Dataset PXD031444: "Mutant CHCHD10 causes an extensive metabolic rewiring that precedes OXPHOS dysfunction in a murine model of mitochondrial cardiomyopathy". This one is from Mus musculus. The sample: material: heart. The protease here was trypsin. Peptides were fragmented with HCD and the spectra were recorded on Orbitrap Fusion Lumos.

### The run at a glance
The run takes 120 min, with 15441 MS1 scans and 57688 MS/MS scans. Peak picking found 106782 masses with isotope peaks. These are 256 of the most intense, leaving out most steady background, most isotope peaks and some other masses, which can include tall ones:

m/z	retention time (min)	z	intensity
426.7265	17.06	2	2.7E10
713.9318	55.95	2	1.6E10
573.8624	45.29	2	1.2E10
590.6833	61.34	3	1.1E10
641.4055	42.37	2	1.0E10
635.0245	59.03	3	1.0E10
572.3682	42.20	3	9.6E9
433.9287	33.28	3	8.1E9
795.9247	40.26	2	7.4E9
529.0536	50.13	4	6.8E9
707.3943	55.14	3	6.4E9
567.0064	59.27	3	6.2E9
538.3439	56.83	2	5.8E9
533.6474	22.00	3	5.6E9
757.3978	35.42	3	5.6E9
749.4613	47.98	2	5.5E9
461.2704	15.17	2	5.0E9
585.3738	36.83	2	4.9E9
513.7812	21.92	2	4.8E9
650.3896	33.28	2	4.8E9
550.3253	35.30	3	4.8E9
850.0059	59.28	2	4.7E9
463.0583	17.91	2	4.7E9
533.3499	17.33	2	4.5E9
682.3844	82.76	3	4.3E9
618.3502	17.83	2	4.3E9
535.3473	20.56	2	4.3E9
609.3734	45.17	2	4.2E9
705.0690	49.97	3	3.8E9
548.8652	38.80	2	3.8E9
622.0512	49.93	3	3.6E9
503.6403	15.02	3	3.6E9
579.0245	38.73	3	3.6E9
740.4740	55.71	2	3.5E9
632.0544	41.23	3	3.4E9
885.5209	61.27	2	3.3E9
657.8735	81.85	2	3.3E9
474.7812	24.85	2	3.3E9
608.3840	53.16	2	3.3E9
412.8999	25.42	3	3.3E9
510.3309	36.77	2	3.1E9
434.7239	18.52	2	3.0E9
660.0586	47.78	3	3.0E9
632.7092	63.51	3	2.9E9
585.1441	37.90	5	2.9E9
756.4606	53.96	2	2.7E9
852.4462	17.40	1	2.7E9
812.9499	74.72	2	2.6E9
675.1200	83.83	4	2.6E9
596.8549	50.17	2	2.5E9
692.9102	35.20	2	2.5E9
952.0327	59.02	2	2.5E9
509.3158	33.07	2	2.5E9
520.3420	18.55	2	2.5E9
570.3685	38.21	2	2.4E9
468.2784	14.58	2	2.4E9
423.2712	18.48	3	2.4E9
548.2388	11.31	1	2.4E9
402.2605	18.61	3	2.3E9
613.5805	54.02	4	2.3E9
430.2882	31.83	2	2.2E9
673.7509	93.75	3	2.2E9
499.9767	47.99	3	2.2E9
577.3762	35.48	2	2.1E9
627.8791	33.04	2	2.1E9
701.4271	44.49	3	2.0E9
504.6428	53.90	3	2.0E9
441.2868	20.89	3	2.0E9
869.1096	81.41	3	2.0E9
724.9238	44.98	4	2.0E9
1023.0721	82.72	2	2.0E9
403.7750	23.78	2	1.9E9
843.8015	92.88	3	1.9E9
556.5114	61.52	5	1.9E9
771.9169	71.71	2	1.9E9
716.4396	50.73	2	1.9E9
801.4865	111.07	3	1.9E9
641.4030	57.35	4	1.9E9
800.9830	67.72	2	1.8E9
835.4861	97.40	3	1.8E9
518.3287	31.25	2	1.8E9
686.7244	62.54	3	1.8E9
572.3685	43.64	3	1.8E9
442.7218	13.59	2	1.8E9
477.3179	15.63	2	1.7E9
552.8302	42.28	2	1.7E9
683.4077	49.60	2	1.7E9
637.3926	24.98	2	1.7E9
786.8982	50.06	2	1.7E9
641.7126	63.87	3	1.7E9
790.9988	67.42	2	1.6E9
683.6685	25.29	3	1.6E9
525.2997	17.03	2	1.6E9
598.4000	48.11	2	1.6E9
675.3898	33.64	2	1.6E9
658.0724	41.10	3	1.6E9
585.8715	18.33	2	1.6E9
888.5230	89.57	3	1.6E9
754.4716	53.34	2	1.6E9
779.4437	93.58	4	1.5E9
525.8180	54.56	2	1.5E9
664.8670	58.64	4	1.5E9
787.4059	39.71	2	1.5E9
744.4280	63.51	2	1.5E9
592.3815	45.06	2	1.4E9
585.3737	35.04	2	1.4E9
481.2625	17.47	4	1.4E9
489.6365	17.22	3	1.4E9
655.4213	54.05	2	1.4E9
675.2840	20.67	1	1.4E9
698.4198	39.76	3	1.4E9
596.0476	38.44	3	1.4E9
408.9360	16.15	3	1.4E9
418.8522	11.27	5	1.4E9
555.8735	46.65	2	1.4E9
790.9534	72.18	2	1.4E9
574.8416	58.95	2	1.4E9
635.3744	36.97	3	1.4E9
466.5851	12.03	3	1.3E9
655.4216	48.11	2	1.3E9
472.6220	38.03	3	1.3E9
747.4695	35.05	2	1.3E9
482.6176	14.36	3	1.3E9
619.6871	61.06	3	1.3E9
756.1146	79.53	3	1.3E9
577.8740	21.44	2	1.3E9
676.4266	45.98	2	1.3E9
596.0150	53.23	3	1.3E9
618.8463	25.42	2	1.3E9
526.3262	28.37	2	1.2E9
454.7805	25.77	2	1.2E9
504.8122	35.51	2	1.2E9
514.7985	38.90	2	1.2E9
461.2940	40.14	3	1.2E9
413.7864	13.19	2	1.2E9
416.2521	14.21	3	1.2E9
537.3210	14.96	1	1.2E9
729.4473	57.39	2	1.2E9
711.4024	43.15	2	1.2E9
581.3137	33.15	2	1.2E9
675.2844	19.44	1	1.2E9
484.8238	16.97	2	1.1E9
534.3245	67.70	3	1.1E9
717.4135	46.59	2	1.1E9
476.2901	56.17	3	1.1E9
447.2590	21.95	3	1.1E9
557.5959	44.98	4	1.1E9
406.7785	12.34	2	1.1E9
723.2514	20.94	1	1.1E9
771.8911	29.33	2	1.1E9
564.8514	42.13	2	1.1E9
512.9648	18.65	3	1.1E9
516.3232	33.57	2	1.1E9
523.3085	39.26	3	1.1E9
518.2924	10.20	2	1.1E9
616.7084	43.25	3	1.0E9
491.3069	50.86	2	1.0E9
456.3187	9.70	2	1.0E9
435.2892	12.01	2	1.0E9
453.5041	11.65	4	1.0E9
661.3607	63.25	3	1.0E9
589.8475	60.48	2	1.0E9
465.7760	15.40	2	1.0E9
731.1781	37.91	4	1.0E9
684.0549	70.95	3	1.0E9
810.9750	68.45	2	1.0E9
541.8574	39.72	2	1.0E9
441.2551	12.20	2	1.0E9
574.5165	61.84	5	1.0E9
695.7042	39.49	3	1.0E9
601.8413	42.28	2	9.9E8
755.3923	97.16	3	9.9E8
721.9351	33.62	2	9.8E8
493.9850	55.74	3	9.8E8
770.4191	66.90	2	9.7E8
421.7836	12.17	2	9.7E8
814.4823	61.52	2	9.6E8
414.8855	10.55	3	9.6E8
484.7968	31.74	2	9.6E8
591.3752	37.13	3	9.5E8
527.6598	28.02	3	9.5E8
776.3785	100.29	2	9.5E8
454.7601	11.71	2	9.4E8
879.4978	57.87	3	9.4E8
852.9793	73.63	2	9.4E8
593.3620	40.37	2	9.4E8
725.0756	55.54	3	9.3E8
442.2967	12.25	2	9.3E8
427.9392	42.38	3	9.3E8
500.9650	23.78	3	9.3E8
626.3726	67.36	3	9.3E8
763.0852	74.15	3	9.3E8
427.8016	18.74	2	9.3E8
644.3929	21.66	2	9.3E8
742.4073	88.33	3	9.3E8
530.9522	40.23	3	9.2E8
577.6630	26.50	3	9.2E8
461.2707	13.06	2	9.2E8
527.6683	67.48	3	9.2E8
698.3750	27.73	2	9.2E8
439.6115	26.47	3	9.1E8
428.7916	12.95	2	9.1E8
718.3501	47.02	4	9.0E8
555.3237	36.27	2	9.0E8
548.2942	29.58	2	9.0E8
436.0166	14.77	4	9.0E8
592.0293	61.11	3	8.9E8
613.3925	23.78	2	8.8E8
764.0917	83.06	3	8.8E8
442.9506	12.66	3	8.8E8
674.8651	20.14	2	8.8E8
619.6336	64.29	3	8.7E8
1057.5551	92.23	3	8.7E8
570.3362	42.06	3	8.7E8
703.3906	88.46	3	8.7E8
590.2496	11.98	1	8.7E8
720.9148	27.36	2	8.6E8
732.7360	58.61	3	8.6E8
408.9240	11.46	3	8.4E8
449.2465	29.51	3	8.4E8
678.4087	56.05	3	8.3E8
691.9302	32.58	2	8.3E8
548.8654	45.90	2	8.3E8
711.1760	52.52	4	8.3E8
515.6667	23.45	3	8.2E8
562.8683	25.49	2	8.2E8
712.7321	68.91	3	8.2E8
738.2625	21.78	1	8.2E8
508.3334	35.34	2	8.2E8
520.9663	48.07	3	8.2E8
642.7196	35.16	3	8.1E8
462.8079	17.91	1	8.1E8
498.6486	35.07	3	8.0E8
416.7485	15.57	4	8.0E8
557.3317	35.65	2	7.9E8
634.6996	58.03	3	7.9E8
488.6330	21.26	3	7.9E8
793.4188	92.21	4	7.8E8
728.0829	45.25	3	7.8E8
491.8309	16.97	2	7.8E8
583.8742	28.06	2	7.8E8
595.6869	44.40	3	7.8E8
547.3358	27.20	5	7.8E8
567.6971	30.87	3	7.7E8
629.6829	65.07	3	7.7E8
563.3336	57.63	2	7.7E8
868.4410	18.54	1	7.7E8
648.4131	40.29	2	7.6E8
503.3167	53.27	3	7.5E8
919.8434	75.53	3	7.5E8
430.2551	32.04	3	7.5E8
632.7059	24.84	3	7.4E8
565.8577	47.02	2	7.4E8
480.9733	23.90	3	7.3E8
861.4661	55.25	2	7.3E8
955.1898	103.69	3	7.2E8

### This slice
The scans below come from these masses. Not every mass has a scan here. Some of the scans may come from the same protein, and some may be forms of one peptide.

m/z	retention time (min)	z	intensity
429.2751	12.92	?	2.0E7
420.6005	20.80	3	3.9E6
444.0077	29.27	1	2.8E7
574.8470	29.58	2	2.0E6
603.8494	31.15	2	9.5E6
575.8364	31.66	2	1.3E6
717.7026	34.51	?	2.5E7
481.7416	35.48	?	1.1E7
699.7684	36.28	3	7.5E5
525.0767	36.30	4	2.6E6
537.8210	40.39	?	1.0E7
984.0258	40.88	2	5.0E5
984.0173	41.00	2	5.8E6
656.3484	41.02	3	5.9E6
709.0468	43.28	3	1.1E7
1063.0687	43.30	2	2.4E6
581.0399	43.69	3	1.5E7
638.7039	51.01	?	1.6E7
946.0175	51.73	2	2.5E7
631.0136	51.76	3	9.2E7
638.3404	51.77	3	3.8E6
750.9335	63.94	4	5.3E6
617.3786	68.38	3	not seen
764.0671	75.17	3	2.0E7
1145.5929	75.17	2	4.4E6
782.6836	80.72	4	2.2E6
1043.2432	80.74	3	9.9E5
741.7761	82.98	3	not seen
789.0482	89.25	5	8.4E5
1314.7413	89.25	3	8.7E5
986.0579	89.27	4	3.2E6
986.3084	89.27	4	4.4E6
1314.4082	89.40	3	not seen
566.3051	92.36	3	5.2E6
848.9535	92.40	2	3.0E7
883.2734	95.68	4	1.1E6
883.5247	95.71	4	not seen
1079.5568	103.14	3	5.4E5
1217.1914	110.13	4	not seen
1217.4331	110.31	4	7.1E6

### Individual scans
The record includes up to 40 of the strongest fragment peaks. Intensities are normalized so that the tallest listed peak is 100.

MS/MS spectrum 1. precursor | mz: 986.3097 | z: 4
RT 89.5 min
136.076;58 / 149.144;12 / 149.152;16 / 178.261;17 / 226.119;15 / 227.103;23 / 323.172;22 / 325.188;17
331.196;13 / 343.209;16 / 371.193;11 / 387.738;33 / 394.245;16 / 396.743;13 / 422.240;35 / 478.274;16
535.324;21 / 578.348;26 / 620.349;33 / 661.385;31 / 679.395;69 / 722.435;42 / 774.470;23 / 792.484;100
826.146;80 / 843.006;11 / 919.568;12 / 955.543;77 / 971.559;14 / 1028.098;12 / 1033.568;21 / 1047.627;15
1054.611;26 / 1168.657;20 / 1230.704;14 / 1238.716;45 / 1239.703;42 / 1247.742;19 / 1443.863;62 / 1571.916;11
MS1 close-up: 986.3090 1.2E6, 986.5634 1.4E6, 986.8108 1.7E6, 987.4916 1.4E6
What each peak is: y3 343.209, y6 919.568, y7 1047.627, y9 1247.742, y11 1443.863, y11(2+) 722.435, y12 1571.916, y13(2+) 843.006, y15(2+) 971.559, y16(2+) 1028.098, y20(2+) 1238.716, y20(3+) 826.146, b3 578.348, b4 679.395, b5 792.484, b6 955.543, b7 1054.611, b8 1168.657, b9 1239.703, y9-NH3 1230.704, b4-H2O 661.385, b5-H2O 774.470, int(PQ) 226.119, int(PE) 227.103, int(PPQ) 323.172, int(PQV) 325.188, int(LQE) 371.193, int(PPQV) 422.240, int(PPQVL) 535.324, immonium Y 136.076
Match: [+304.2071]-SSVTLYVNAPEPPQVLQELQPVTVQSGK[+304.2071]PAR as its M+1 isotope - 99%
Source protein: Titin (Ttn, A2ASS6)

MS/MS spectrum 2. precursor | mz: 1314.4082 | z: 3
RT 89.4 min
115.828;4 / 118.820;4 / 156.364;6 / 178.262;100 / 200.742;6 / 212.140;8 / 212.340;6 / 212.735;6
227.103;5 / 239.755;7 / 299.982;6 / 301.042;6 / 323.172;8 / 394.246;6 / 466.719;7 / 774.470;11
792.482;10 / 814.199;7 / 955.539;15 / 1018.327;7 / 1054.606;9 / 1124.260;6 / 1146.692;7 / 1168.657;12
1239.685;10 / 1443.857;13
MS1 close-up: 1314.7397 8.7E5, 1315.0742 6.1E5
What each peak is: y8 1146.692, y11 1443.857, b5 792.482, b6 955.539, b7 1054.606, b8 1168.657, b9 1239.685, b5-H2O 774.470, int(PPQ) 323.172
Match: [+304.2071]-SSVTLYVNAPEPPQVLQELQPVTVQSGK[+304.2071]PAR - 60%; alternatively none of these - 40%
Source protein: Titin (Ttn, A2ASS6), if the peptide is right

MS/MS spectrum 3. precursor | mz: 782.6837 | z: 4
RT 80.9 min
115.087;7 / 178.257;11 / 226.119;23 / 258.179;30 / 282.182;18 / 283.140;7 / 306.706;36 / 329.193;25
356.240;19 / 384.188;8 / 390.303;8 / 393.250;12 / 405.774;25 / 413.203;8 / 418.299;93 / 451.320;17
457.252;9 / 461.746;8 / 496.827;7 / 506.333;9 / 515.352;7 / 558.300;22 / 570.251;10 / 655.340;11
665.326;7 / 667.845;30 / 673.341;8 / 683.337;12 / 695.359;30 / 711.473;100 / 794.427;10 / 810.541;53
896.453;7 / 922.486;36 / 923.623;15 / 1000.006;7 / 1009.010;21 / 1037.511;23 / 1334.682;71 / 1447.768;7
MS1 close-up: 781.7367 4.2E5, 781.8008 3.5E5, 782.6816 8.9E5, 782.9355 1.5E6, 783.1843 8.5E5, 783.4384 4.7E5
What each peak is: y3 329.193, y4 457.252, y5 558.300, y6 695.359, y7 794.427, y9 922.486, y9(2+) 461.746, y10 1037.511, y13 1334.682, y13(2+) 667.845, y14 1447.768, y18(2+) 896.453, y20(2+) 1009.010, b1 418.299, b2 515.352, b4 711.473, b5 810.541, b6 923.623, y20-H2O(2+) 1000.006, a1 390.303, int(PQ) 226.119, int(PQG) 283.140, int(TPQG) 384.188, int(PPVV) 393.250, int(PSID) 413.203, int(PPVVL) 506.333, int(PQGTGE) 570.251
Match: [+304.2071]-LPPVVLSTPQGTGELPSIDGAVHTQPGR - 99%
Source protein: Titin (Ttn, A2ASS6)

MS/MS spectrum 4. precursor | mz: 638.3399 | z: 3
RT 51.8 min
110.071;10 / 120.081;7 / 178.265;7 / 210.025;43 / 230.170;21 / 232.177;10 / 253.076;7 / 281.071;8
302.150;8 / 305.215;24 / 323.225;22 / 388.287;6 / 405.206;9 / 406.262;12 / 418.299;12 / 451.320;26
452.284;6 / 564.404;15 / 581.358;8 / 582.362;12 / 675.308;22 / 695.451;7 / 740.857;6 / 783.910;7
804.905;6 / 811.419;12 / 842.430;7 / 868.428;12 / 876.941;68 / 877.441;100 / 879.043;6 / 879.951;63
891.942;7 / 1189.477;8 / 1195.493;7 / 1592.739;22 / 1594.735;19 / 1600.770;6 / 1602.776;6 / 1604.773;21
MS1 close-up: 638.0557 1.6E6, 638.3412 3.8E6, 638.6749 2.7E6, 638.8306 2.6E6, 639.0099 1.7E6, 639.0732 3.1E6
What each peak is: y1 451.320, y2 564.404, b1 452.284, b4 868.428, immonium F 120.081, cleaved tag 305.215
Match: [+304.2071]-FQC[+57.0215]QVSGTDLK[+304.2071], carrying a sodium ion in place of a proton (+21.982 Da) at an undetermined site - 40%; alternatively none of these - 60%
Source protein: Titin (Ttn, A2ASS6), if the peptide is right

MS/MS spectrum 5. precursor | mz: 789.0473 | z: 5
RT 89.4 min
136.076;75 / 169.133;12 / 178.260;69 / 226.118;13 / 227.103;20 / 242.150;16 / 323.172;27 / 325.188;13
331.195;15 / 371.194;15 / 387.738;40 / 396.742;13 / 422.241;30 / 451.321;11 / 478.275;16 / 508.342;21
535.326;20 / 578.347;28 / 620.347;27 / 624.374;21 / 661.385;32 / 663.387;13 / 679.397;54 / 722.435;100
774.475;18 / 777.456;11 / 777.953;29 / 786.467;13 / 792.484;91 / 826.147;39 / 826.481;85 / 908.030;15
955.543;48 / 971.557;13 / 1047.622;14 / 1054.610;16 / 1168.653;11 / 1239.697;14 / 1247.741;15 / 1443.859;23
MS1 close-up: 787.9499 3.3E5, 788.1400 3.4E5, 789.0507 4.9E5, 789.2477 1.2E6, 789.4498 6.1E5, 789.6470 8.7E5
What each peak is: y7 1047.622, y9 1247.741, y9(2+) 624.374, y11 1443.859, y11(2+) 722.435, y12(2+) 786.467, y15(2+) 971.557, y20(3+) 826.147, b3 578.347, b4 679.397, b5 792.484, b6 955.543, b7 1054.610, b8 1168.653, b9 1239.697, y12-H2O(2+) 777.456, y12-NH3(2+) 777.953, b4-H2O 661.385, b5-H2O 774.475, int(PQ) 226.118, int(PE) 227.103, int(LQ) 242.150, int(PPQ) 323.172, int(PQV) 325.188, int(LQE) 371.194, int(PPQV) 422.241, int(PPQVL) 535.326, int(PPQVLQ) 663.387, immonium Y 136.076, y20(3+) M+1 826.481
Match: [+304.2071]-SSVTLYVNAPEPPQVLQELQPVTVQSGK[+304.2071]PAR - 90%
Source protein: Titin (Ttn, A2ASS6)

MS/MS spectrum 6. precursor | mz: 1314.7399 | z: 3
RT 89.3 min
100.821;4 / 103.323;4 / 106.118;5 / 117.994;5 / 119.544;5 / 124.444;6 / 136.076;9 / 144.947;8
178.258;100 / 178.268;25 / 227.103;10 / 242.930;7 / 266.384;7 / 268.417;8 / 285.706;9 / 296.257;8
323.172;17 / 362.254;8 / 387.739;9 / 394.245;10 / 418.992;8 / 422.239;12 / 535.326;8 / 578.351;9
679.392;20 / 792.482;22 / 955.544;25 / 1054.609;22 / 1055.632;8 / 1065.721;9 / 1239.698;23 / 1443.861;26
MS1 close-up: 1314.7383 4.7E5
What each peak is: y11 1443.861, b3 578.351, b4 679.392, b5 792.482, b6 955.544, b7 1054.609, b9 1239.698, int(PPQ) 323.172, int(PPQV) 422.239, int(PPQVL) 535.326, immonium Y 136.076
Match: [+304.2071]-SSVTLYVNAPEPPQVLQELQPVTVQSGK[+304.2071]PAR as its M+1 isotope - 55%; alternatively none of these - 45%
Source protein: Titin (Ttn, A2ASS6), if the peptide is right

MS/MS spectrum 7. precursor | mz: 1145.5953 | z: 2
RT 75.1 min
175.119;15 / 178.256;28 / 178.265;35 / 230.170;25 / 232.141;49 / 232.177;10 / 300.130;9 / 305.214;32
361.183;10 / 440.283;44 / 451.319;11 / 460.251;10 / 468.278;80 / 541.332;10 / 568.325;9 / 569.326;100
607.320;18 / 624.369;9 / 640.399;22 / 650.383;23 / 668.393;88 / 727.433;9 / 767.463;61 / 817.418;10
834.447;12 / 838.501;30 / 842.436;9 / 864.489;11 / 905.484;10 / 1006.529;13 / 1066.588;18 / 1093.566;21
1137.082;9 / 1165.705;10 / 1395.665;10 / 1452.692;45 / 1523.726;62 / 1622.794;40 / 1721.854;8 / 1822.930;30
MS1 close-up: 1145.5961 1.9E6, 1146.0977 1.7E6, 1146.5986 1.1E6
What each peak is: y1 175.119, y2 232.141, y3 361.183, y4 460.251, y5 607.320, y7 834.447, y8 905.484, y9 1006.529, y10 1093.566, y13 1395.665, y14 1452.692, y15 1523.726, y16 1622.794, y17 1721.854, b1 468.278, b2 569.326, b3 668.393, b4 767.463, b5 838.501, b8 1066.588, y7-NH3 817.418, b3-H2O 650.383, a1 440.283, a2 541.332, a3 640.399, prec-NH3(2+) 1137.082, int(AGGN) 300.130, cleaved tag 305.214
Match: [+304.2071]-YTVVAGGNMSTANLFVEGR - 99%
Source protein: Titin (Ttn, A2ASS6)

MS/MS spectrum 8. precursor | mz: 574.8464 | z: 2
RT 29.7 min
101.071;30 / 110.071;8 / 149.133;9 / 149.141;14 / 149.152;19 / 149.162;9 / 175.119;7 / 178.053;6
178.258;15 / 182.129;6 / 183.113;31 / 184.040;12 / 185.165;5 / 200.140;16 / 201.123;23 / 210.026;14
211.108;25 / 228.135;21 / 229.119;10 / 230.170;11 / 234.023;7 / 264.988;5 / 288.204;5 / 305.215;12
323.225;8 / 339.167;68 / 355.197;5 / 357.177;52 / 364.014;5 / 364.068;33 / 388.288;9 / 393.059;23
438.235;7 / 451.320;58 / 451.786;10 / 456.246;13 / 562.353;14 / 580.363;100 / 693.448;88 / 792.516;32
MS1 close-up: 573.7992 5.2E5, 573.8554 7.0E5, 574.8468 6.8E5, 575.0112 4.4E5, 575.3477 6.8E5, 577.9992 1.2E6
What each peak is: y1 451.320, y2 580.363, y3 693.448, y4 792.516, b2 229.119, b3 357.177, b4 456.246, y2-H2O 562.353, y5-H2O(2+) 451.786, b2-H2O 211.108, b3-H2O 339.167, b4-H2O 438.235, a2 201.123, int(VQ-CO) 200.140, int(VQ) 228.135, immonium Q 101.071, cleaved tag 305.215
Match: EVQVIEK[+304.2071] - 99%
Source protein: Titin (Ttn, A2ASS6)

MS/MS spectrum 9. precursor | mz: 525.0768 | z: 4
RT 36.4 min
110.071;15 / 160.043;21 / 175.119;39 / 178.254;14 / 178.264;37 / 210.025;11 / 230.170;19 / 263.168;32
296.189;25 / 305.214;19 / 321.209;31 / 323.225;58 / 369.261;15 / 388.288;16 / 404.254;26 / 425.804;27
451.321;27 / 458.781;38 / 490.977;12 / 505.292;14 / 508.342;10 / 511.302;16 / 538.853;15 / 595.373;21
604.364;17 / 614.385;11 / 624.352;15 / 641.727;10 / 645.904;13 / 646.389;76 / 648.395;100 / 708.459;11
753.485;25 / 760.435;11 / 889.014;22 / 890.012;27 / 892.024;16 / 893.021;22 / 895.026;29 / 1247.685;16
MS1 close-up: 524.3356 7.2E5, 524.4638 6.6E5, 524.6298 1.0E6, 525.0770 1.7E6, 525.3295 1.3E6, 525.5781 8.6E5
What each peak is: y1 175.119, y4(2+) 404.254, y6(2+) 511.302, y8 1247.685, y8(2+) 624.352, b1(2+) 369.261, b2(2+) 425.804, b4(2+) 538.853, b6(2+) 645.904, b9(3+) 641.727, cleaved tag 305.214
Match: [+304.2071]-K[+304.2071]IPEVDK[+304.2071]AQ[+0.9840]R - 95%
Source protein: Titin (Ttn, A2ASS6)

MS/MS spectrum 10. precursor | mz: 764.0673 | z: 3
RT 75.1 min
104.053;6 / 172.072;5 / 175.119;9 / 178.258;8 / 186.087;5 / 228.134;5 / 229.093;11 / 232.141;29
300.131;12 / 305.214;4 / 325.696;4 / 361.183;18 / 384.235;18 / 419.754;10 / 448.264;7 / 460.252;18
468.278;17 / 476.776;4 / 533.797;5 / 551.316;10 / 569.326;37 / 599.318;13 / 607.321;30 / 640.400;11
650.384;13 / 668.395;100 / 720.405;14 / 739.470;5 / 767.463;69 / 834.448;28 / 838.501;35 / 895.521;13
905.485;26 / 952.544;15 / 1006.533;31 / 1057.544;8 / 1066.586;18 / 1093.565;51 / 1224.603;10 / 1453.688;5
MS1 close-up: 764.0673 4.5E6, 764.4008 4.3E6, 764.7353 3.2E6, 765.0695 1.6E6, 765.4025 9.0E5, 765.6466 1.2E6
The same neutral mass as scan 7, at another charge and at about the same time. The peaks in common include scan 7's y2, y3, y4, y5, y7, y8, y9 and y10.
What each peak is: y1 175.119, y2 232.141, y3 361.183, y4 460.252, y5 607.321, y6 720.405, y7 834.448, y8 905.485, y9 1006.533, y10 1093.565, y11 1224.603, b1 468.278, b2 569.326, b3 668.395, b4 767.463, b5 838.501, b6 895.521, b7 952.544, b8 1066.586, b2-H2O 551.316, b3-H2O 650.384, a3 640.400, a4 739.470, int(GN) 172.072, int(AN) 186.087, int(NL) 228.134, int(GGN) 229.093, int(AGGN) 300.131, immonium M 104.053, cleaved tag 305.214
Match: [+304.2071]-YTVVAGGNMSTANLFVEGR - 99%
Source protein: Titin (Ttn, A2ASS6)

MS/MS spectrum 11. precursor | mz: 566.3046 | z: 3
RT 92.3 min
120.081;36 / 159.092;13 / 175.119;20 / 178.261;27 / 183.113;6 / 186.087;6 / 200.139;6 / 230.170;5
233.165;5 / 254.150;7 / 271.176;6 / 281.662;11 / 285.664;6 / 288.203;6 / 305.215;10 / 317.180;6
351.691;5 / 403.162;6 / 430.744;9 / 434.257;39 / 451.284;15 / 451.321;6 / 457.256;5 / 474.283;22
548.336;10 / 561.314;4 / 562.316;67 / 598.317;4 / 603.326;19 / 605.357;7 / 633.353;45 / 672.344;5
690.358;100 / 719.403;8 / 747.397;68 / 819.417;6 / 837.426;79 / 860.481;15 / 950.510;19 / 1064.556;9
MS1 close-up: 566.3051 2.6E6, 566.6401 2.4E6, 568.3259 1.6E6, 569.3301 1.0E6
What each peak is: y1 175.119, y2 288.203, y3 474.283, y4 603.326, y5 690.358, y6 837.426, y7 950.510, y8 1064.556, b1 434.257, b2 562.316, b3 633.353, b4 747.397, b5 860.481, y2-NH3 271.176, y3-NH3 457.256, y5-H2O 672.344, y6-H2O 819.417, a3 605.357, a4 719.403, int(AN) 186.087, int(SEW) 403.162, immonium F 120.081, immonium W 159.092, cleaved tag 305.215
Match: [+304.2071]-EQANLFSEWLR - 99%
Source protein: Titin (Ttn, A2ASS6)

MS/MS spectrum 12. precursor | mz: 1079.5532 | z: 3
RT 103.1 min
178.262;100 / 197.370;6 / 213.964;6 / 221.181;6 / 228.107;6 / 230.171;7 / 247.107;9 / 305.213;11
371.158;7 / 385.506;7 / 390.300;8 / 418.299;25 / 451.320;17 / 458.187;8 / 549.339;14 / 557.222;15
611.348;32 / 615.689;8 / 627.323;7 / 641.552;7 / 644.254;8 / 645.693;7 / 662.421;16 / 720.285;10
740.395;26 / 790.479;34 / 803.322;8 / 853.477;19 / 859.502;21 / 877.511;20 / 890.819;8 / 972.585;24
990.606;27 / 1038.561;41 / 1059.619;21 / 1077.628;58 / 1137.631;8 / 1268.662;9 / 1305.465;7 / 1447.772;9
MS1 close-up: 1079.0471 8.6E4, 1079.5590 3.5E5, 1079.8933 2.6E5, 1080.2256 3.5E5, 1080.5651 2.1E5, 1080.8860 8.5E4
What each peak is: y1 451.320, y2 611.348, y3 740.395, y4 853.477, y6 1038.561, y7 1137.631, y8 1268.662, b1 418.299, b2 549.339, b3 662.421, b4 790.479, b5 877.511, b6 990.606, b7 1077.628, b11 1447.772, b5-H2O 859.502, b6-H2O 972.585, b7-H2O 1059.619, a1 390.300, int(PSDA) 371.158, int(PSDAGE) 557.222, cleaved tag 305.213
Match: [+304.2071]-LMLQSISPSDAGEYTAMVGQLEC[+57.0215]K[+304.2071] - 99%
Source protein: Titin (Ttn, A2ASS6)

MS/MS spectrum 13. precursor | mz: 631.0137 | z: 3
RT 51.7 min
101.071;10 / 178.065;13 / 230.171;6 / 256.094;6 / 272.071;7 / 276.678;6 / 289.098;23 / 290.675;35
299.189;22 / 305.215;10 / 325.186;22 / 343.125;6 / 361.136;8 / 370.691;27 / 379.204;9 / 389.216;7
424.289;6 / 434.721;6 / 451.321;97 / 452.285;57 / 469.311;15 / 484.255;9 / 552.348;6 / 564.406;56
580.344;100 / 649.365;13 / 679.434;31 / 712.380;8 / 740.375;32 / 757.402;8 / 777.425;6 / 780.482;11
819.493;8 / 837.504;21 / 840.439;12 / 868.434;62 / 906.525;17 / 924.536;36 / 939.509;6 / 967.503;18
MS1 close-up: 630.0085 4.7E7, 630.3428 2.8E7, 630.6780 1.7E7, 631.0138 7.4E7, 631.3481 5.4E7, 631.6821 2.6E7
What each peak is: y1 451.321, y2 564.406, y3 679.434, y4 780.482, y5 837.504, y6 924.536, b1 452.285, b2 580.344, b3 740.375, b4 868.434, b5 967.503, y5-H2O 819.493, y6-H2O 906.525, a1 424.289, a2 552.348, a3 712.380, a4 840.439, a5 939.509, int(QC[+57.0215]) 289.098, int(SGTD) 361.136, immonium Q 101.071, cleaved tag 305.215
Match: [+304.2071]-FQC[+57.0215]QVSGTDLK[+304.2071] - 99%
Source protein: Titin (Ttn, A2ASS6)

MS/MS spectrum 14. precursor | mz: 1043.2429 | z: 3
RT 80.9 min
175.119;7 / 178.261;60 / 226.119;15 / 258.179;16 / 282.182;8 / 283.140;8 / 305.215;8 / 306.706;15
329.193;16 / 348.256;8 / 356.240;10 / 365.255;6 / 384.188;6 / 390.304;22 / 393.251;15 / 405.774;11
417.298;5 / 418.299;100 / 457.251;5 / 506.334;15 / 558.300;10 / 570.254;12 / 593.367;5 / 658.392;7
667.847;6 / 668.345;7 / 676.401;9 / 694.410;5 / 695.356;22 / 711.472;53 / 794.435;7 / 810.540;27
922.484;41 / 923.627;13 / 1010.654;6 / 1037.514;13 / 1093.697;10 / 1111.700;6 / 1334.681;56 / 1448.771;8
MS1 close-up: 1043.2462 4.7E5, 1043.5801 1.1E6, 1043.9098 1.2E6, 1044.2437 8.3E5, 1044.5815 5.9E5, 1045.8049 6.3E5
The same neutral mass as scan 3, at another charge and at about the same time. The peaks in common include scan 3's y3, y4, y5, y6, y9, y10, y13 and y13(2+).
What each peak is: y1 175.119, y3 329.193, y4 457.251, y5 558.300, y6 695.356, y9 922.484, y10 1037.514, y13 1334.681, y13(2+) 667.847, b1 418.299, b4 711.472, b5 810.540, b6 923.627, b7 1010.654, b8 1111.700, b8-H2O 1093.697, a1 390.304, int(PQ) 226.119, int(PQG) 283.140, int(TPQG) 384.188, int(PPVV) 393.251, int(PPVVL) 506.334, int(PQGTGE) 570.254, int(PPVVLS) 593.367, cleaved tag 305.215, y13(2+) M+1 668.345
Match: [+304.2071]-LPPVVLSTPQGTGELPSIDGAVHTQPGR - 99%
Source protein: Titin (Ttn, A2ASS6)

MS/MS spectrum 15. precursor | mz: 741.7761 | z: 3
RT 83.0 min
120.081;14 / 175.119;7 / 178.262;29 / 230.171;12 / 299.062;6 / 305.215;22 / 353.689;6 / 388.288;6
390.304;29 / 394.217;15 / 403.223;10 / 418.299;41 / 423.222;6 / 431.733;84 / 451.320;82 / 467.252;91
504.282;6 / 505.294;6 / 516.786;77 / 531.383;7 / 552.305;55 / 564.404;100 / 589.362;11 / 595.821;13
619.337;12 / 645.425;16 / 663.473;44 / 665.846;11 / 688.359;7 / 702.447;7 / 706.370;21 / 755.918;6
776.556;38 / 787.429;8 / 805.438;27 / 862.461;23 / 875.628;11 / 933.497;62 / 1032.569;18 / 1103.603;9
What each peak is: y1 451.320, y2 564.404, y3 663.473, y4 776.556, y5 875.628, b2 505.294, b3 619.337, b4 706.370, b5 805.438, b6 862.461, b7 933.497, b8 1032.569, b9 1103.603, b4-H2O 688.359, b5-H2O 787.429, cleaved tag 305.215
Match: [+304.2071]-AENSVGAVASSAVLVIK[+304.2071] - 99%
Source protein: Titin (Ttn, A2ASS6)

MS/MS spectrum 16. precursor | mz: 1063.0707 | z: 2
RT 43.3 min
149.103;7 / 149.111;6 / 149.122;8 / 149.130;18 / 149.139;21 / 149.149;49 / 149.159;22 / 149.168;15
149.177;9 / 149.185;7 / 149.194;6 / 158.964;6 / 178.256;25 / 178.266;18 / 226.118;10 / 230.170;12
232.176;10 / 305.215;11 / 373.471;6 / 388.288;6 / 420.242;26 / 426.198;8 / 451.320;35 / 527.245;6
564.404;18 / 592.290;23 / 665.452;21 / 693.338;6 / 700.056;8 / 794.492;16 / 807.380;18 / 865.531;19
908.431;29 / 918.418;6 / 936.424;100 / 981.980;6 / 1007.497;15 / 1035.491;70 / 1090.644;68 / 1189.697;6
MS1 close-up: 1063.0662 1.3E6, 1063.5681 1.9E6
What each peak is: y1 451.320, y2 564.404, y3 665.452, y4 794.492, y5 865.531, y7 1090.644, b1 420.242, b3 592.290, b4 693.338, b5 807.380, b6 936.424, b7 1035.491, b6-H2O 918.418, a6 908.431, a7 1007.497, int(PQ) 226.118, int(PQAE) 426.198, int(PQAET) 527.245, cleaved tag 305.215
Match: [+304.2071]-DGDTNEVPQAETLK[+304.2071] - 99%
Source protein: Titin (Ttn, A2ASS6)

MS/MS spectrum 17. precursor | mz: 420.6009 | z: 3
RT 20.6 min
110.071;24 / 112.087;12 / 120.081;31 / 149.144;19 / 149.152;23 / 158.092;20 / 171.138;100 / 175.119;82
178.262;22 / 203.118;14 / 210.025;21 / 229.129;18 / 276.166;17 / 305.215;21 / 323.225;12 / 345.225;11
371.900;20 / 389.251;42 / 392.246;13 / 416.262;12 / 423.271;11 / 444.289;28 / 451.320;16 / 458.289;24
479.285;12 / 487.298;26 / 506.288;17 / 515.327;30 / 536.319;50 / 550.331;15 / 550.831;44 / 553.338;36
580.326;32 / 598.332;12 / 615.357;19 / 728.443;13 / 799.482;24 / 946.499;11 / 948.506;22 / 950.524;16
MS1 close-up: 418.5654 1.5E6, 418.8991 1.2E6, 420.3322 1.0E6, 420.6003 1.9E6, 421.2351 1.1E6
What each peak is: y1 175.119, y3 345.225, y4 416.262, y5 487.298, y6 615.357, y7 728.443, y8 799.482, b3(2+) 323.225, b6(2+) 458.289, y1-NH3 158.092, y2-NH3 229.129, y6-NH3 598.332, b2-NH3 515.327, immonium R-NH3 112.087, cleaved tag 305.215
Match: [+304.2071]-RALQAAVAR - 99%
Source protein: Titin (Ttn, A2ASS6)

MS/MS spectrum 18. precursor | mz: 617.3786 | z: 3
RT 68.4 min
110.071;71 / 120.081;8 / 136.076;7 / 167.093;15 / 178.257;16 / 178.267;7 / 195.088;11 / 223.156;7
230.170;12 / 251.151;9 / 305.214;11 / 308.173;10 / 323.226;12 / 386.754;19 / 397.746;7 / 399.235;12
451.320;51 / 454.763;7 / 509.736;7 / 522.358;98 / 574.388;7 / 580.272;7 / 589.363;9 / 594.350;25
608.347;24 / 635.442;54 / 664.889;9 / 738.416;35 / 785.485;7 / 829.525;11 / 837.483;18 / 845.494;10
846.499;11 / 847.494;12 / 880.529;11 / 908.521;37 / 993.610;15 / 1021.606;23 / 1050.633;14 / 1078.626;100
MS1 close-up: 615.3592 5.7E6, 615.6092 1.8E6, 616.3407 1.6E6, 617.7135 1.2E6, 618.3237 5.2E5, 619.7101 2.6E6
What each peak is: y1 451.320, y2 522.358, y3 635.442, y4(2+) 386.754, y5 829.525, b3 399.235, b6 738.416, b7 837.483, b8 908.521, b8(2+) 454.763, b9 1021.606, b10 1078.626, b11(2+) 608.347, b12(2+) 664.889, a8 880.529, a9 993.610, a10 1050.633, int(GH-CO) 167.093, int(GH) 195.088, int(HL-CO) 223.156, int(HL) 251.151, int(LGH) 308.173, immonium H 110.071, cleaved tag 305.214
Match: RIEPLEVALGHLAK[+304.2071] - 99%
Source protein: Titin (Ttn, A2ASS6)

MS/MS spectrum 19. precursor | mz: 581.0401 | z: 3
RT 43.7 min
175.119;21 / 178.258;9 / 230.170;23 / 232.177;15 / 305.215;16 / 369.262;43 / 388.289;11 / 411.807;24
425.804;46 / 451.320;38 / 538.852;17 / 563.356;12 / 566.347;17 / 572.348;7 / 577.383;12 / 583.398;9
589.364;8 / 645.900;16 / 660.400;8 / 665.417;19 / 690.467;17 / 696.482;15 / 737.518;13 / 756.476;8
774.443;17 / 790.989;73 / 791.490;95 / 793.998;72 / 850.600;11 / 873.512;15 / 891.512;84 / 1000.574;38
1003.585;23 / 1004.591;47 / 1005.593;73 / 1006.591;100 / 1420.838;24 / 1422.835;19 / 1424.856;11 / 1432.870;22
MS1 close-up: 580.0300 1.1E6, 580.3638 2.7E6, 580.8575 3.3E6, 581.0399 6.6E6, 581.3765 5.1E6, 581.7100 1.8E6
Compared with scan 9, the neutral mass is about 356.18 Da lighter. Shared peaks include scan 9's b1(2+), b2(2+), b4(2+) and b6(2+). Moved by the same mass: that scan's y8 to 891.512 (y5 here).
What each peak is: y1 451.320, y2 566.347, y3 665.417, y5 891.512, y6 1004.591, b1 737.518, b1(2+) 369.262, b2 850.600, b2(2+) 425.804, b4(2+) 538.852, b6(2+) 645.900, cleaved tag 305.215
Match: [+304.2071]-K[+304.2071]IPEVDK[+304.2071] - 99%
Source protein: Titin (Ttn, A2ASS6)
Likely interfering peptide: [+304.2071]-GNLANVIR, charge 2, m/z 580.86; its peaks: y1 175.119, y5 572.348, b3 589.364, b4 660.400, b5 774.443, b6 873.512

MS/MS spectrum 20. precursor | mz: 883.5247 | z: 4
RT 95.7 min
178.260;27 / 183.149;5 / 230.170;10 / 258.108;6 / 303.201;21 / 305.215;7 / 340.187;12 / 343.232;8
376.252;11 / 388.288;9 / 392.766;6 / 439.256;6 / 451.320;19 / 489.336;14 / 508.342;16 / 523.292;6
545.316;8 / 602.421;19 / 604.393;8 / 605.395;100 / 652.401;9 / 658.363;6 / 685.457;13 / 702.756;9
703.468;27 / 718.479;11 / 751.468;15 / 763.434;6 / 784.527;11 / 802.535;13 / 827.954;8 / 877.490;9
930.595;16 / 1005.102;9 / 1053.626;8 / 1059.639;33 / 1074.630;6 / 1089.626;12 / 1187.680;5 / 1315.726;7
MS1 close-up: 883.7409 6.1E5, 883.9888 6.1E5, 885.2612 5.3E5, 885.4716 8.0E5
What each peak is: y1 451.320, y2 508.342, y3 605.395, y3(2+) 303.201, y4 718.479, b1 376.252, b2 489.336, b3 602.421, b4 703.468, b5 802.535, b6 930.595, b7 1059.639, b14(2+) 1074.630, b16(2+) 1187.680, b4-H2O 685.457, b5-H2O 784.527, int(QE) 258.108, int(EPL) 340.187, int(PLEV) 439.256, cleaved tag 305.215
Match: [+304.2071]-ALLTVQEPPSFVK[+304.2071]EPEPLEVLPGK[+304.2071] as its M+1 isotope - 99%
Source protein: Titin (Ttn, A2ASS6)

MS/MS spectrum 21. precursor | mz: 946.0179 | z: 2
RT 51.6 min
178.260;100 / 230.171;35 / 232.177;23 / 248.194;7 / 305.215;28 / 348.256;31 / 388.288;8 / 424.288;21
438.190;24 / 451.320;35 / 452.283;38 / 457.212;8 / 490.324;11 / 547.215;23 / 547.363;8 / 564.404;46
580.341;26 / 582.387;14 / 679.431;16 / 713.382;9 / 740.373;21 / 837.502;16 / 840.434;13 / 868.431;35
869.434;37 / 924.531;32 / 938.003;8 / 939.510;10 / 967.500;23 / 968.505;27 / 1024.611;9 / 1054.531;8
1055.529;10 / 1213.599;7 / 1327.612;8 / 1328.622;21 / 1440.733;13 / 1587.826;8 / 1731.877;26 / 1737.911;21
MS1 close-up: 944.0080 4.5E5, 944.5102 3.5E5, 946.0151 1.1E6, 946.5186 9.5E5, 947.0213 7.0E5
The same neutral mass as scan 13, at another charge and at about the same time. Shared peaks include that scan's b3, b4, b5, y1, y2, y3, y5 and y6.
What each peak is: y1 451.320, y2 564.404, y3 679.431, y5 837.502, y6 924.531, b1 452.283, b2 580.341, b3 740.373, b4 868.431, b5 967.500, b6 1054.531, a1 424.288, a4 840.434, a5 939.510, cleaved tag 305.215, b4 M+1 869.434, b5 M+1 968.505, b6 M+1 1055.529
Match: [+304.2071]-FQC[+57.0215]QVSGTDLK[+304.2071] - 99%
Source protein: Titin (Ttn, A2ASS6)

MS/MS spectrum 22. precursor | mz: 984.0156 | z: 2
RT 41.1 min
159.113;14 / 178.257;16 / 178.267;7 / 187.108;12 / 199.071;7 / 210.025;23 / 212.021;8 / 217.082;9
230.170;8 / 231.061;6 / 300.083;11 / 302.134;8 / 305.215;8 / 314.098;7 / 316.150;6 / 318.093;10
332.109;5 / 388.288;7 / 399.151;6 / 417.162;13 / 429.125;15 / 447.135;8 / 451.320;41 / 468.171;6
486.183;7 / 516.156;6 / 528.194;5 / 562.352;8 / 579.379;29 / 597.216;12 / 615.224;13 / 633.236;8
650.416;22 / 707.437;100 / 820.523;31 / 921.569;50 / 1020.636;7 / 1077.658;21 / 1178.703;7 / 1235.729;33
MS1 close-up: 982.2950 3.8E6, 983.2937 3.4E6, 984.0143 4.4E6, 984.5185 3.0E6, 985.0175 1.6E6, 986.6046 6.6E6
What each peak is: y1 451.320, y2 579.379, y3 650.416, y4 707.437, y5 820.523, y6 921.569, y7 1020.636, y8 1077.658, y9 1178.703, y10 1235.729, b2 187.108, b3 302.134, b4 417.162, b6 633.236, y2-NH3 562.352, b4-H2O 399.151, b5-H2O 486.183, b6-H2O 615.224, a2 159.113, int(SE-H2O) 199.071, int(SE) 217.082, int(DD) 231.061, int(DDS-H2O) 300.083, int(DSE-H2O) 314.098, int(SEV) 316.150, int(DDS) 318.093, int(DSE) 332.109, int(DDSE) 447.135, cleaved tag 305.215
Match: SVDDSEVGTGVTIGAQK[+304.2071] - 99%
Source protein: Titin (Ttn, A2ASS6)

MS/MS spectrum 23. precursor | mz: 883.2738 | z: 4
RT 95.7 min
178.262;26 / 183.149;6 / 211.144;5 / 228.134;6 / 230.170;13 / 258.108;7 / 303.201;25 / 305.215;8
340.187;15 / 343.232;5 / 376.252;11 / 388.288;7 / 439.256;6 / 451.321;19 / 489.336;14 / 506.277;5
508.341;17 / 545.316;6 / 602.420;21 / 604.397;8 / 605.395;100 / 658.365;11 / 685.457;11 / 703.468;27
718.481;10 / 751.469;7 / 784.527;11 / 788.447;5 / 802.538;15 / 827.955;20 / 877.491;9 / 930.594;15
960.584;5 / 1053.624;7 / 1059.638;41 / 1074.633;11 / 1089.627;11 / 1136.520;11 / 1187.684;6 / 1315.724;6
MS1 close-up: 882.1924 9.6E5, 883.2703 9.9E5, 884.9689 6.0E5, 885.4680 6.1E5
What each peak is: y1 451.321, y2 508.341, y3 605.395, y3(2+) 303.201, y4 718.481, b1 376.252, b2 489.336, b3 602.420, b4 703.468, b5 802.538, b6 930.594, b7 1059.638, b14(2+) 1074.633, b16(2+) 1187.684, b4-H2O 685.457, b5-H2O 784.527, int(PL-CO) 183.149, int(PL) 211.144, int(VQ) 228.134, int(QE) 258.108, int(EPL) 340.187, int(PLEV) 439.256, int(K[+304.2071]EPE) 788.447, int(PPSFVK[+304.2071]) 960.584, cleaved tag 305.215
Match: [+304.2071]-ALLTVQEPPSFVK[+304.2071]EPEPLEVLPGK[+304.2071] - 99%
Source protein: Titin (Ttn, A2ASS6)

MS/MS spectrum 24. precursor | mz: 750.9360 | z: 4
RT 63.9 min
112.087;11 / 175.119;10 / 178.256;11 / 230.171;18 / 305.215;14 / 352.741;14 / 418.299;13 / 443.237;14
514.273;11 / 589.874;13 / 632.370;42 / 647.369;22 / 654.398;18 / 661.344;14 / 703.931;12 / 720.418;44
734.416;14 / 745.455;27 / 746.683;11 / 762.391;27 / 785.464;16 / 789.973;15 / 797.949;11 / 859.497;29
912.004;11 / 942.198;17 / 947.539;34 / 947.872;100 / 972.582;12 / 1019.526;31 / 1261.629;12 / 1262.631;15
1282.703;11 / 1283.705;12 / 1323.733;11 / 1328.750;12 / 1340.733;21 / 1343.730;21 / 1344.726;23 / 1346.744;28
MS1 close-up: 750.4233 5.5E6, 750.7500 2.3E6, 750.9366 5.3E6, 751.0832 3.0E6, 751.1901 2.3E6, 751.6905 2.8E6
What each peak is: y1 175.119, y3(2+) 352.741, y8 1323.733, y11(2+) 797.949, y13(2+) 912.004, y15(3+) 785.464, b3 647.369, b5(2+) 589.874, b6(2+) 654.398, b7(2+) 703.931, b9(2+) 789.973, b8-H2O(2+) 745.455, prec-NH3(4+) 746.683, immonium R-NH3 112.087, cleaved tag 305.215
Match: [+304.2071]-NIDK[+304.2071]VEVTAVNFTQEPK[+304.2071]R - 90%
Source protein: Titin (Ttn, A2ASS6)

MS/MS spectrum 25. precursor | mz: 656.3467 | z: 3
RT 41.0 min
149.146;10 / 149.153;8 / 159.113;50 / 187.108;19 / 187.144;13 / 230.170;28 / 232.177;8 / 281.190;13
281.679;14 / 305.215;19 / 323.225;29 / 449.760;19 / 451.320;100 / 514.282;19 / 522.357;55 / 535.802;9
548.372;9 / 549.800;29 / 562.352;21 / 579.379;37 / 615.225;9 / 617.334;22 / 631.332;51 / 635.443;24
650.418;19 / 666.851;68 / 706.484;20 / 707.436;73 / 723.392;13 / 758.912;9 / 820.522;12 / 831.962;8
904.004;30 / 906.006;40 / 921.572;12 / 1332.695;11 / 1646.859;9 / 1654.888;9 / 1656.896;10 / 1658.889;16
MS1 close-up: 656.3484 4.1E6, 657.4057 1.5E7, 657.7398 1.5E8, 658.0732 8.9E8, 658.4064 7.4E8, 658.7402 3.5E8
Same neutral mass as scan 22, in a different charge state and at about the same time. The peaks in common include that scan's b2, y1, y2, y3, y4, y5 and y6.
What each peak is: y1 451.320, y2 579.379, y3 650.418, y4 707.436, y5 820.522, y6 921.572, b2 187.108, y2-NH3 562.352, y2-NH3(2+) 281.679, b6-H2O 615.225, a2 159.113, cleaved tag 305.215
Match: SVDDSEVGTGVTIGAQK[+304.2071] - 90%
Source protein: Titin (Ttn, A2ASS6)

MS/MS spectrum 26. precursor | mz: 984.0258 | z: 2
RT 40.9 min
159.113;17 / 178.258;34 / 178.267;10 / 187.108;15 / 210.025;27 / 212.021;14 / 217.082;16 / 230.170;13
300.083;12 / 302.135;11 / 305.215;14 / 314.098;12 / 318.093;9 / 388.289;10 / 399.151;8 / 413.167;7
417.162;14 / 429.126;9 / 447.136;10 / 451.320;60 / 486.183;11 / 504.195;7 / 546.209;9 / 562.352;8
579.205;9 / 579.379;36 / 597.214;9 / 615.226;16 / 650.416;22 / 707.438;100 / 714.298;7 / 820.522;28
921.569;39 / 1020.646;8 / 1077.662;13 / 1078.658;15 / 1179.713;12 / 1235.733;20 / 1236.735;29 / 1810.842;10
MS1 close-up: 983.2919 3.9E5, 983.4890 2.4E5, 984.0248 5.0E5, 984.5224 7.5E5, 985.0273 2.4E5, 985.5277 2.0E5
Same neutral mass as scan 25, in a different charge state and at about the same time. Shared peaks include scan 25's b2, y1, y2, y3, y4, y5 and y6.
What each peak is: y1 451.320, y2 579.379, y3 650.416, y4 707.438, y5 820.522, y6 921.569, y7 1020.646, y8 1077.662, y10 1235.733, b2 187.108, b3 302.135, b4 417.162, b5 504.195, y2-NH3 562.352, b4-H2O 399.151, b5-H2O 486.183, b6-H2O 615.226, b7-H2O 714.298, a2 159.113, int(SE) 217.082, int(DDS-H2O) 300.083, int(DDS) 318.093, int(DDSE) 447.136, cleaved tag 305.215, y8 M+1 1078.658, y10 M+1 1236.735
Match: SVDDSEVGTGVTIGAQK[+304.2071] - 90%
Source protein: Titin (Ttn, A2ASS6)

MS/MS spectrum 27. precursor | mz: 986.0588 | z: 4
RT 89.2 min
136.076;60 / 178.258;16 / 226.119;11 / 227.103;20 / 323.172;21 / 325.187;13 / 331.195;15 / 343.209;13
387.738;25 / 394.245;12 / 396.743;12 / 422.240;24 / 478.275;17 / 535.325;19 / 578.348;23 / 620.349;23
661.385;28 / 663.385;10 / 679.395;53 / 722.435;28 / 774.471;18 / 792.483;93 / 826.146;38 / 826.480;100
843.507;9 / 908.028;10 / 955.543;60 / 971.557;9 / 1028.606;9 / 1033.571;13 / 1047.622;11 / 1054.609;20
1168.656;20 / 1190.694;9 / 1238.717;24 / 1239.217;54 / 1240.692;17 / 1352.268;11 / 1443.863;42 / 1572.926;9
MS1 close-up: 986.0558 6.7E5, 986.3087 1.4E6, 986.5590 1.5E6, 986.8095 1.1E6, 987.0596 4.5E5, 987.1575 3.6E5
The same neutral mass as scan 5, at another charge and at about the same time. Recurring here: scan 5's b6, b7, b8, y7, y11, y11(2+), y15(2+) and y20(3+).
What each peak is: y3 343.209, y7 1047.622, y11 1443.863, y11(2+) 722.435, y15(2+) 971.557, y20(2+) 1238.717, y20(3+) 826.146, b3 578.348, b4 679.395, b5 792.483, b6 955.543, b7 1054.609, b8 1168.656, b4-H2O 661.385, b5-H2O 774.471, int(PQ) 226.119, int(PE) 227.103, int(PPQ) 323.172, int(PQV) 325.187, int(PPQV) 422.240, int(PPQVL) 535.325, int(PPQVLQ) 663.385, immonium Y 136.076, y20(3+) M+1 826.480, y20(2+) M+1 1239.217
Match: [+304.2071]-SSVTLYVNAPEPPQVLQELQPVTVQSGK[+304.2071]PAR - 90%
Source protein: Titin (Ttn, A2ASS6)

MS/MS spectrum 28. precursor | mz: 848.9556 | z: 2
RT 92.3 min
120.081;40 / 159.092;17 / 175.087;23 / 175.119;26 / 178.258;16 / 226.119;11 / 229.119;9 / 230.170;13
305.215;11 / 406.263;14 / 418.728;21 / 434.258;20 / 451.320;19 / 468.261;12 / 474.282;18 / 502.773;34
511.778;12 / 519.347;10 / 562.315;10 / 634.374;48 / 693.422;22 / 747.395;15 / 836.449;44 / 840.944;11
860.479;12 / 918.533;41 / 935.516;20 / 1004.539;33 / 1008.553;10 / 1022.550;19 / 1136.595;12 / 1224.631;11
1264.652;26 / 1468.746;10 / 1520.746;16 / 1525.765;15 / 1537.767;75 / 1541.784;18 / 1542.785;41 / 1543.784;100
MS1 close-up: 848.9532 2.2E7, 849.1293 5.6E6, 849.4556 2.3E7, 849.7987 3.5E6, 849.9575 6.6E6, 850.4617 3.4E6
The same neutral mass as scan 11, in a different charge state and at about the same time. Recurring here: that scan's b1, b2, b4, b5, y1 and y3.
What each peak is: y1 175.119, y3 474.282, b1 434.258, b2 562.315, b4 747.395, b5 860.479, a1 406.263, immonium F 120.081, immonium W 159.092, cleaved tag 305.215
Match: [+304.2071]-EQANLFSEWLR - 99%
Source protein: Titin (Ttn, A2ASS6)

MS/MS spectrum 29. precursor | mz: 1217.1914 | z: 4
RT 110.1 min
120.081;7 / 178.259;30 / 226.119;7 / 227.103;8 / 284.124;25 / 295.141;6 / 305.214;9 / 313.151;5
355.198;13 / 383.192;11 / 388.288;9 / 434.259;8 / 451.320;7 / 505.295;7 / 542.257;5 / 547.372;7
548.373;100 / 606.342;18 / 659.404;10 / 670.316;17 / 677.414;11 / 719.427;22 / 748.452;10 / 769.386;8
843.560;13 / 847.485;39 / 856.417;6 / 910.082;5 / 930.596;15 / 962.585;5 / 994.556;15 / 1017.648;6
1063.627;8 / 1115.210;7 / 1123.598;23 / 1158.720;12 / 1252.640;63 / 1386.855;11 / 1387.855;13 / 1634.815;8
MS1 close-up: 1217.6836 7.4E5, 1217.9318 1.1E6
What each peak is: y1 451.320, y2 548.373, y3 677.414, y4 748.452, y6 962.585, y7 1063.627, y10 1386.855, y11(2+) 910.082, y15(2+) 1115.210, y16(2+) 1158.720, b1 434.259, b2 505.295, b3 606.342, b4 719.427, b5 847.485, b6 994.556, b7 1123.598, b8 1252.640, b12 1634.815, y3-H2O 659.404, int(PGA) 226.119, int(EP) 227.103, int(PEG) 284.124, int(PGAS) 313.151, int(PEGV) 383.192, int(PVTIK[+304.2071]) 843.560, immonium F 120.081, cleaved tag 305.214, y10 M+1 1387.855
Match: [+304.2071]-EATLQFEEPEGVFPGASSAAQVSPVTIK[+304.2071]PLITLTAEPK[+304.2071] - 90%
Source protein: Titin (Ttn, A2ASS6)

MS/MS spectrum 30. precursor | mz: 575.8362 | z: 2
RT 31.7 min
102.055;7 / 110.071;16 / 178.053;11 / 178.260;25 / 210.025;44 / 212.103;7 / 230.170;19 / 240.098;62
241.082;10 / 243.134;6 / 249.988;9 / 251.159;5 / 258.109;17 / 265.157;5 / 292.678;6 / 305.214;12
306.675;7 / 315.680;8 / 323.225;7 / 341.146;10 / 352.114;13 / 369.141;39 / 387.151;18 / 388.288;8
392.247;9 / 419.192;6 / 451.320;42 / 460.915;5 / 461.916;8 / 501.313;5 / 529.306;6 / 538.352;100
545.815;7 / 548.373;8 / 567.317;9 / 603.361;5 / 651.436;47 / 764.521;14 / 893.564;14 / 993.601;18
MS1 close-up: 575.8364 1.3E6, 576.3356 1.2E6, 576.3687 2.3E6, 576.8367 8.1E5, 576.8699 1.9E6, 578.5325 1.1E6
What each peak is: y1 451.320, y2 538.352, y3 651.436, y4 764.521, y5 893.564, b2 258.109, b3 387.151, b2-H2O 240.098, b2-NH3 241.082, b3-H2O 369.141, a1 102.055, prec-NH3(2+) 567.317, int(EL) 243.134, cleaved tag 305.214
Match: EQELLSK[+304.2071] - 99%
Source protein: Titin (Ttn, A2ASS6)

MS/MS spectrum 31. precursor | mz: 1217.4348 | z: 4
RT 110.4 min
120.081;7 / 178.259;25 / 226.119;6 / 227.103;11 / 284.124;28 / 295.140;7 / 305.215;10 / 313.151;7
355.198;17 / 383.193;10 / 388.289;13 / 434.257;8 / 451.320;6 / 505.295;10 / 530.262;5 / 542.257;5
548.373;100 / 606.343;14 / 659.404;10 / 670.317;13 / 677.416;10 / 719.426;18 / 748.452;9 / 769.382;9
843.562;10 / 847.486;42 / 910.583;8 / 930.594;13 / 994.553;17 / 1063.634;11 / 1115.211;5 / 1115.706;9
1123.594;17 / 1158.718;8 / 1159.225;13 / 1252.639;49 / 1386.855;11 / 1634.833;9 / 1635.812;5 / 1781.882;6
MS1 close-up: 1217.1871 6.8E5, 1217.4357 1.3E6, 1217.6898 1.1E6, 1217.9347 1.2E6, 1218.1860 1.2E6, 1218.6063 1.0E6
What each peak is: y1 451.320, y2 548.373, y3 677.416, y4 748.452, y7 1063.634, y10 1386.855, y15(2+) 1115.211, y16(2+) 1158.718, b1 434.257, b2 505.295, b3 606.343, b4 719.426, b5 847.486, b6 994.553, b7 1123.594, b8 1252.639, b12 1634.833, b13 1781.882, y3-H2O 659.404, int(PGA) 226.119, int(EP) 227.103, int(PEG) 284.124, int(PGAS) 313.151, int(PEGV) 383.193, int(PEGVF) 530.262, int(PVTIK[+304.2071]) 843.562, immonium F 120.081, cleaved tag 305.215, y15(2+) M+1 1115.706, y16(2+) M+1 1159.225
Match: [+304.2071]-EATLQFEEPEGVFPGASSAAQVSPVTIK[+304.2071]PLITLTAEPK[+304.2071] as its M+1 isotope - 90%
Source protein: Titin (Ttn, A2ASS6)

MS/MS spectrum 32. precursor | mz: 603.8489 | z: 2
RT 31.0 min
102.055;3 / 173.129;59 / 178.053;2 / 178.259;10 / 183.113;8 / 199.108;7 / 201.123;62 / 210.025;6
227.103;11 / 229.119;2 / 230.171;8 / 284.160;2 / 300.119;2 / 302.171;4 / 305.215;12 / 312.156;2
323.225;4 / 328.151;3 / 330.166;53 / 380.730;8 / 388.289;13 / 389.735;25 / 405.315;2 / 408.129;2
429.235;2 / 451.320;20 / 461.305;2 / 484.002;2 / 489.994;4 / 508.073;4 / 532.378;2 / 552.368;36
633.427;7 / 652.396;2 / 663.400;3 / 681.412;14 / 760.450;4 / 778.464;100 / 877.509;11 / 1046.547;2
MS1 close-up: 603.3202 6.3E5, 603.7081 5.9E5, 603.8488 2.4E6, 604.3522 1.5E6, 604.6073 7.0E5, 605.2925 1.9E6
What each peak is: y1 451.320, y2 552.368, y3 681.412, y4 778.464, y4(2+) 389.735, b2 201.123, b3 330.166, b4 429.235, y3-H2O 663.400, y4-H2O 760.450, y4-H2O(2+) 380.730, b2-H2O 183.113, b3-H2O 312.156, a2 173.129, a3 302.171, int(PE-CO) 199.108, int(PE) 227.103, int(EV) 229.119, int(PET) 328.151, immonium E 102.055, cleaved tag 305.215
Match: SIEVPETK[+304.2071] - 99%
Source protein: Titin (Ttn, A2ASS6)

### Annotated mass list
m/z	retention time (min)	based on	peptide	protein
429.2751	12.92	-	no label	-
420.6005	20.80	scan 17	[+304.2071]-RALQAAVAR	Ttn
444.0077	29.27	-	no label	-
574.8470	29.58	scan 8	EVQVIEK[+304.2071]	Ttn
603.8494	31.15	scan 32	SIEVPETK[+304.2071]	Ttn
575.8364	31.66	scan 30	EQELLSK[+304.2071]	Ttn
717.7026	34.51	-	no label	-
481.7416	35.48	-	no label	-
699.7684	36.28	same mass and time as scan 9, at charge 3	[+304.2071]-K[+304.2071]IPEVDK[+304.2071]AQ[+0.9840]R	Ttn
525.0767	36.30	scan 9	[+304.2071]-K[+304.2071]IPEVDK[+304.2071]AQ[+0.9840]R	Ttn
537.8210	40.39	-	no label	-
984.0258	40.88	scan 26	SVDDSEVGTGVTIGAQK[+304.2071]	Ttn
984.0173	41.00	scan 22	SVDDSEVGTGVTIGAQK[+304.2071]	Ttn
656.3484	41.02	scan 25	SVDDSEVGTGVTIGAQK[+304.2071]	Ttn
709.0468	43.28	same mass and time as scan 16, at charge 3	[+304.2071]-DGDTNEVPQAETLK[+304.2071]	Ttn
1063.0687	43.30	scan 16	[+304.2071]-DGDTNEVPQAETLK[+304.2071]	Ttn
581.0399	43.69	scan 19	[+304.2071]-K[+304.2071]IPEVDK[+304.2071]	Ttn
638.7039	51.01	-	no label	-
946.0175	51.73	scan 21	[+304.2071]-FQC[+57.0215]QVSGTDLK[+304.2071]	Ttn
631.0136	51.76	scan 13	[+304.2071]-FQC[+57.0215]QVSGTDLK[+304.2071]	Ttn
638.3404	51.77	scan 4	[+304.2071]-FQC[+57.0215]QVSGTDLK[+304.2071] with a sodium ion in place of a proton (+21.982 Da); the site is not settled (only a guess)	Ttn, if the peptide is right
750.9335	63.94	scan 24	[+304.2071]-NIDK[+304.2071]VEVTAVNFTQEPK[+304.2071]R	Ttn
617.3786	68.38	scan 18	RIEPLEVALGHLAK[+304.2071]	Ttn
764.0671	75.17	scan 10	[+304.2071]-YTVVAGGNMSTANLFVEGR	Ttn
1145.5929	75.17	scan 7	[+304.2071]-YTVVAGGNMSTANLFVEGR	Ttn
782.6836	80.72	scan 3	[+304.2071]-LPPVVLSTPQGTGELPSIDGAVHTQPGR	Ttn
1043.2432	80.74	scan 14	[+304.2071]-LPPVVLSTPQGTGELPSIDGAVHTQPGR	Ttn
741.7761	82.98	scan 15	[+304.2071]-AENSVGAVASSAVLVIK[+304.2071]	Ttn
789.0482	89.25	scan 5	[+304.2071]-SSVTLYVNAPEPPQVLQELQPVTVQSGK[+304.2071]PAR	Ttn
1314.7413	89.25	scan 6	[+304.2071]-SSVTLYVNAPEPPQVLQELQPVTVQSGK[+304.2071]PAR as its M+1 isotope (uncertain)	Ttn, if the peptide is right
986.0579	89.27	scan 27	[+304.2071]-SSVTLYVNAPEPPQVLQELQPVTVQSGK[+304.2071]PAR	Ttn
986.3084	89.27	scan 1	[+304.2071]-SSVTLYVNAPEPPQVLQELQPVTVQSGK[+304.2071]PAR as its M+1 isotope	Ttn
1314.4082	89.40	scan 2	[+304.2071]-SSVTLYVNAPEPPQVLQELQPVTVQSGK[+304.2071]PAR (uncertain)	Ttn, if the peptide is right
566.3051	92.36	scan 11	[+304.2071]-EQANLFSEWLR	Ttn
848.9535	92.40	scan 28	[+304.2071]-EQANLFSEWLR	Ttn
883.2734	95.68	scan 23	[+304.2071]-ALLTVQEPPSFVK[+304.2071]EPEPLEVLPGK[+304.2071]	Ttn
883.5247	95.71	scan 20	[+304.2071]-ALLTVQEPPSFVK[+304.2071]EPEPLEVLPGK[+304.2071] as its M+1 isotope	Ttn
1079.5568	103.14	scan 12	[+304.2071]-LMLQSISPSDAGEYTAMVGQLEC[+57.0215]K[+304.2071]	Ttn
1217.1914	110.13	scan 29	[+304.2071]-EATLQFEEPEGVFPGASSAAQVSPVTIK[+304.2071]PLITLTAEPK[+304.2071]	Ttn
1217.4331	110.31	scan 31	[+304.2071]-EATLQFEEPEGVFPGASSAAQVSPVTIK[+304.2071]PLITLTAEPK[+304.2071] as its M+1 isotope	Ttn

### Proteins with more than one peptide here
- Scans 1, 3, 5, 7, 8, 9, 10, 11, 12, 13, 14, 15, 16, 17, 18, 19, 20, 21, 22, 23, 24, 25, 26, 27, 28, 29, 30, 31 and 32: 19 peptides of Titin (Ttn, A2ASS6). These scans cover residues 2857-2880, 2896-2903, 3133-3151, 3161-3167, 3233-3263, 3370-3380, 3784-3828, 3848-3885, 3915-3924, 4038-4044, 4065-4102, 4210-4223, 4349-4362, 6773-6796 and 7982-7998 of its 35213 residues. Scans 2, 4 and 6 may belong here too.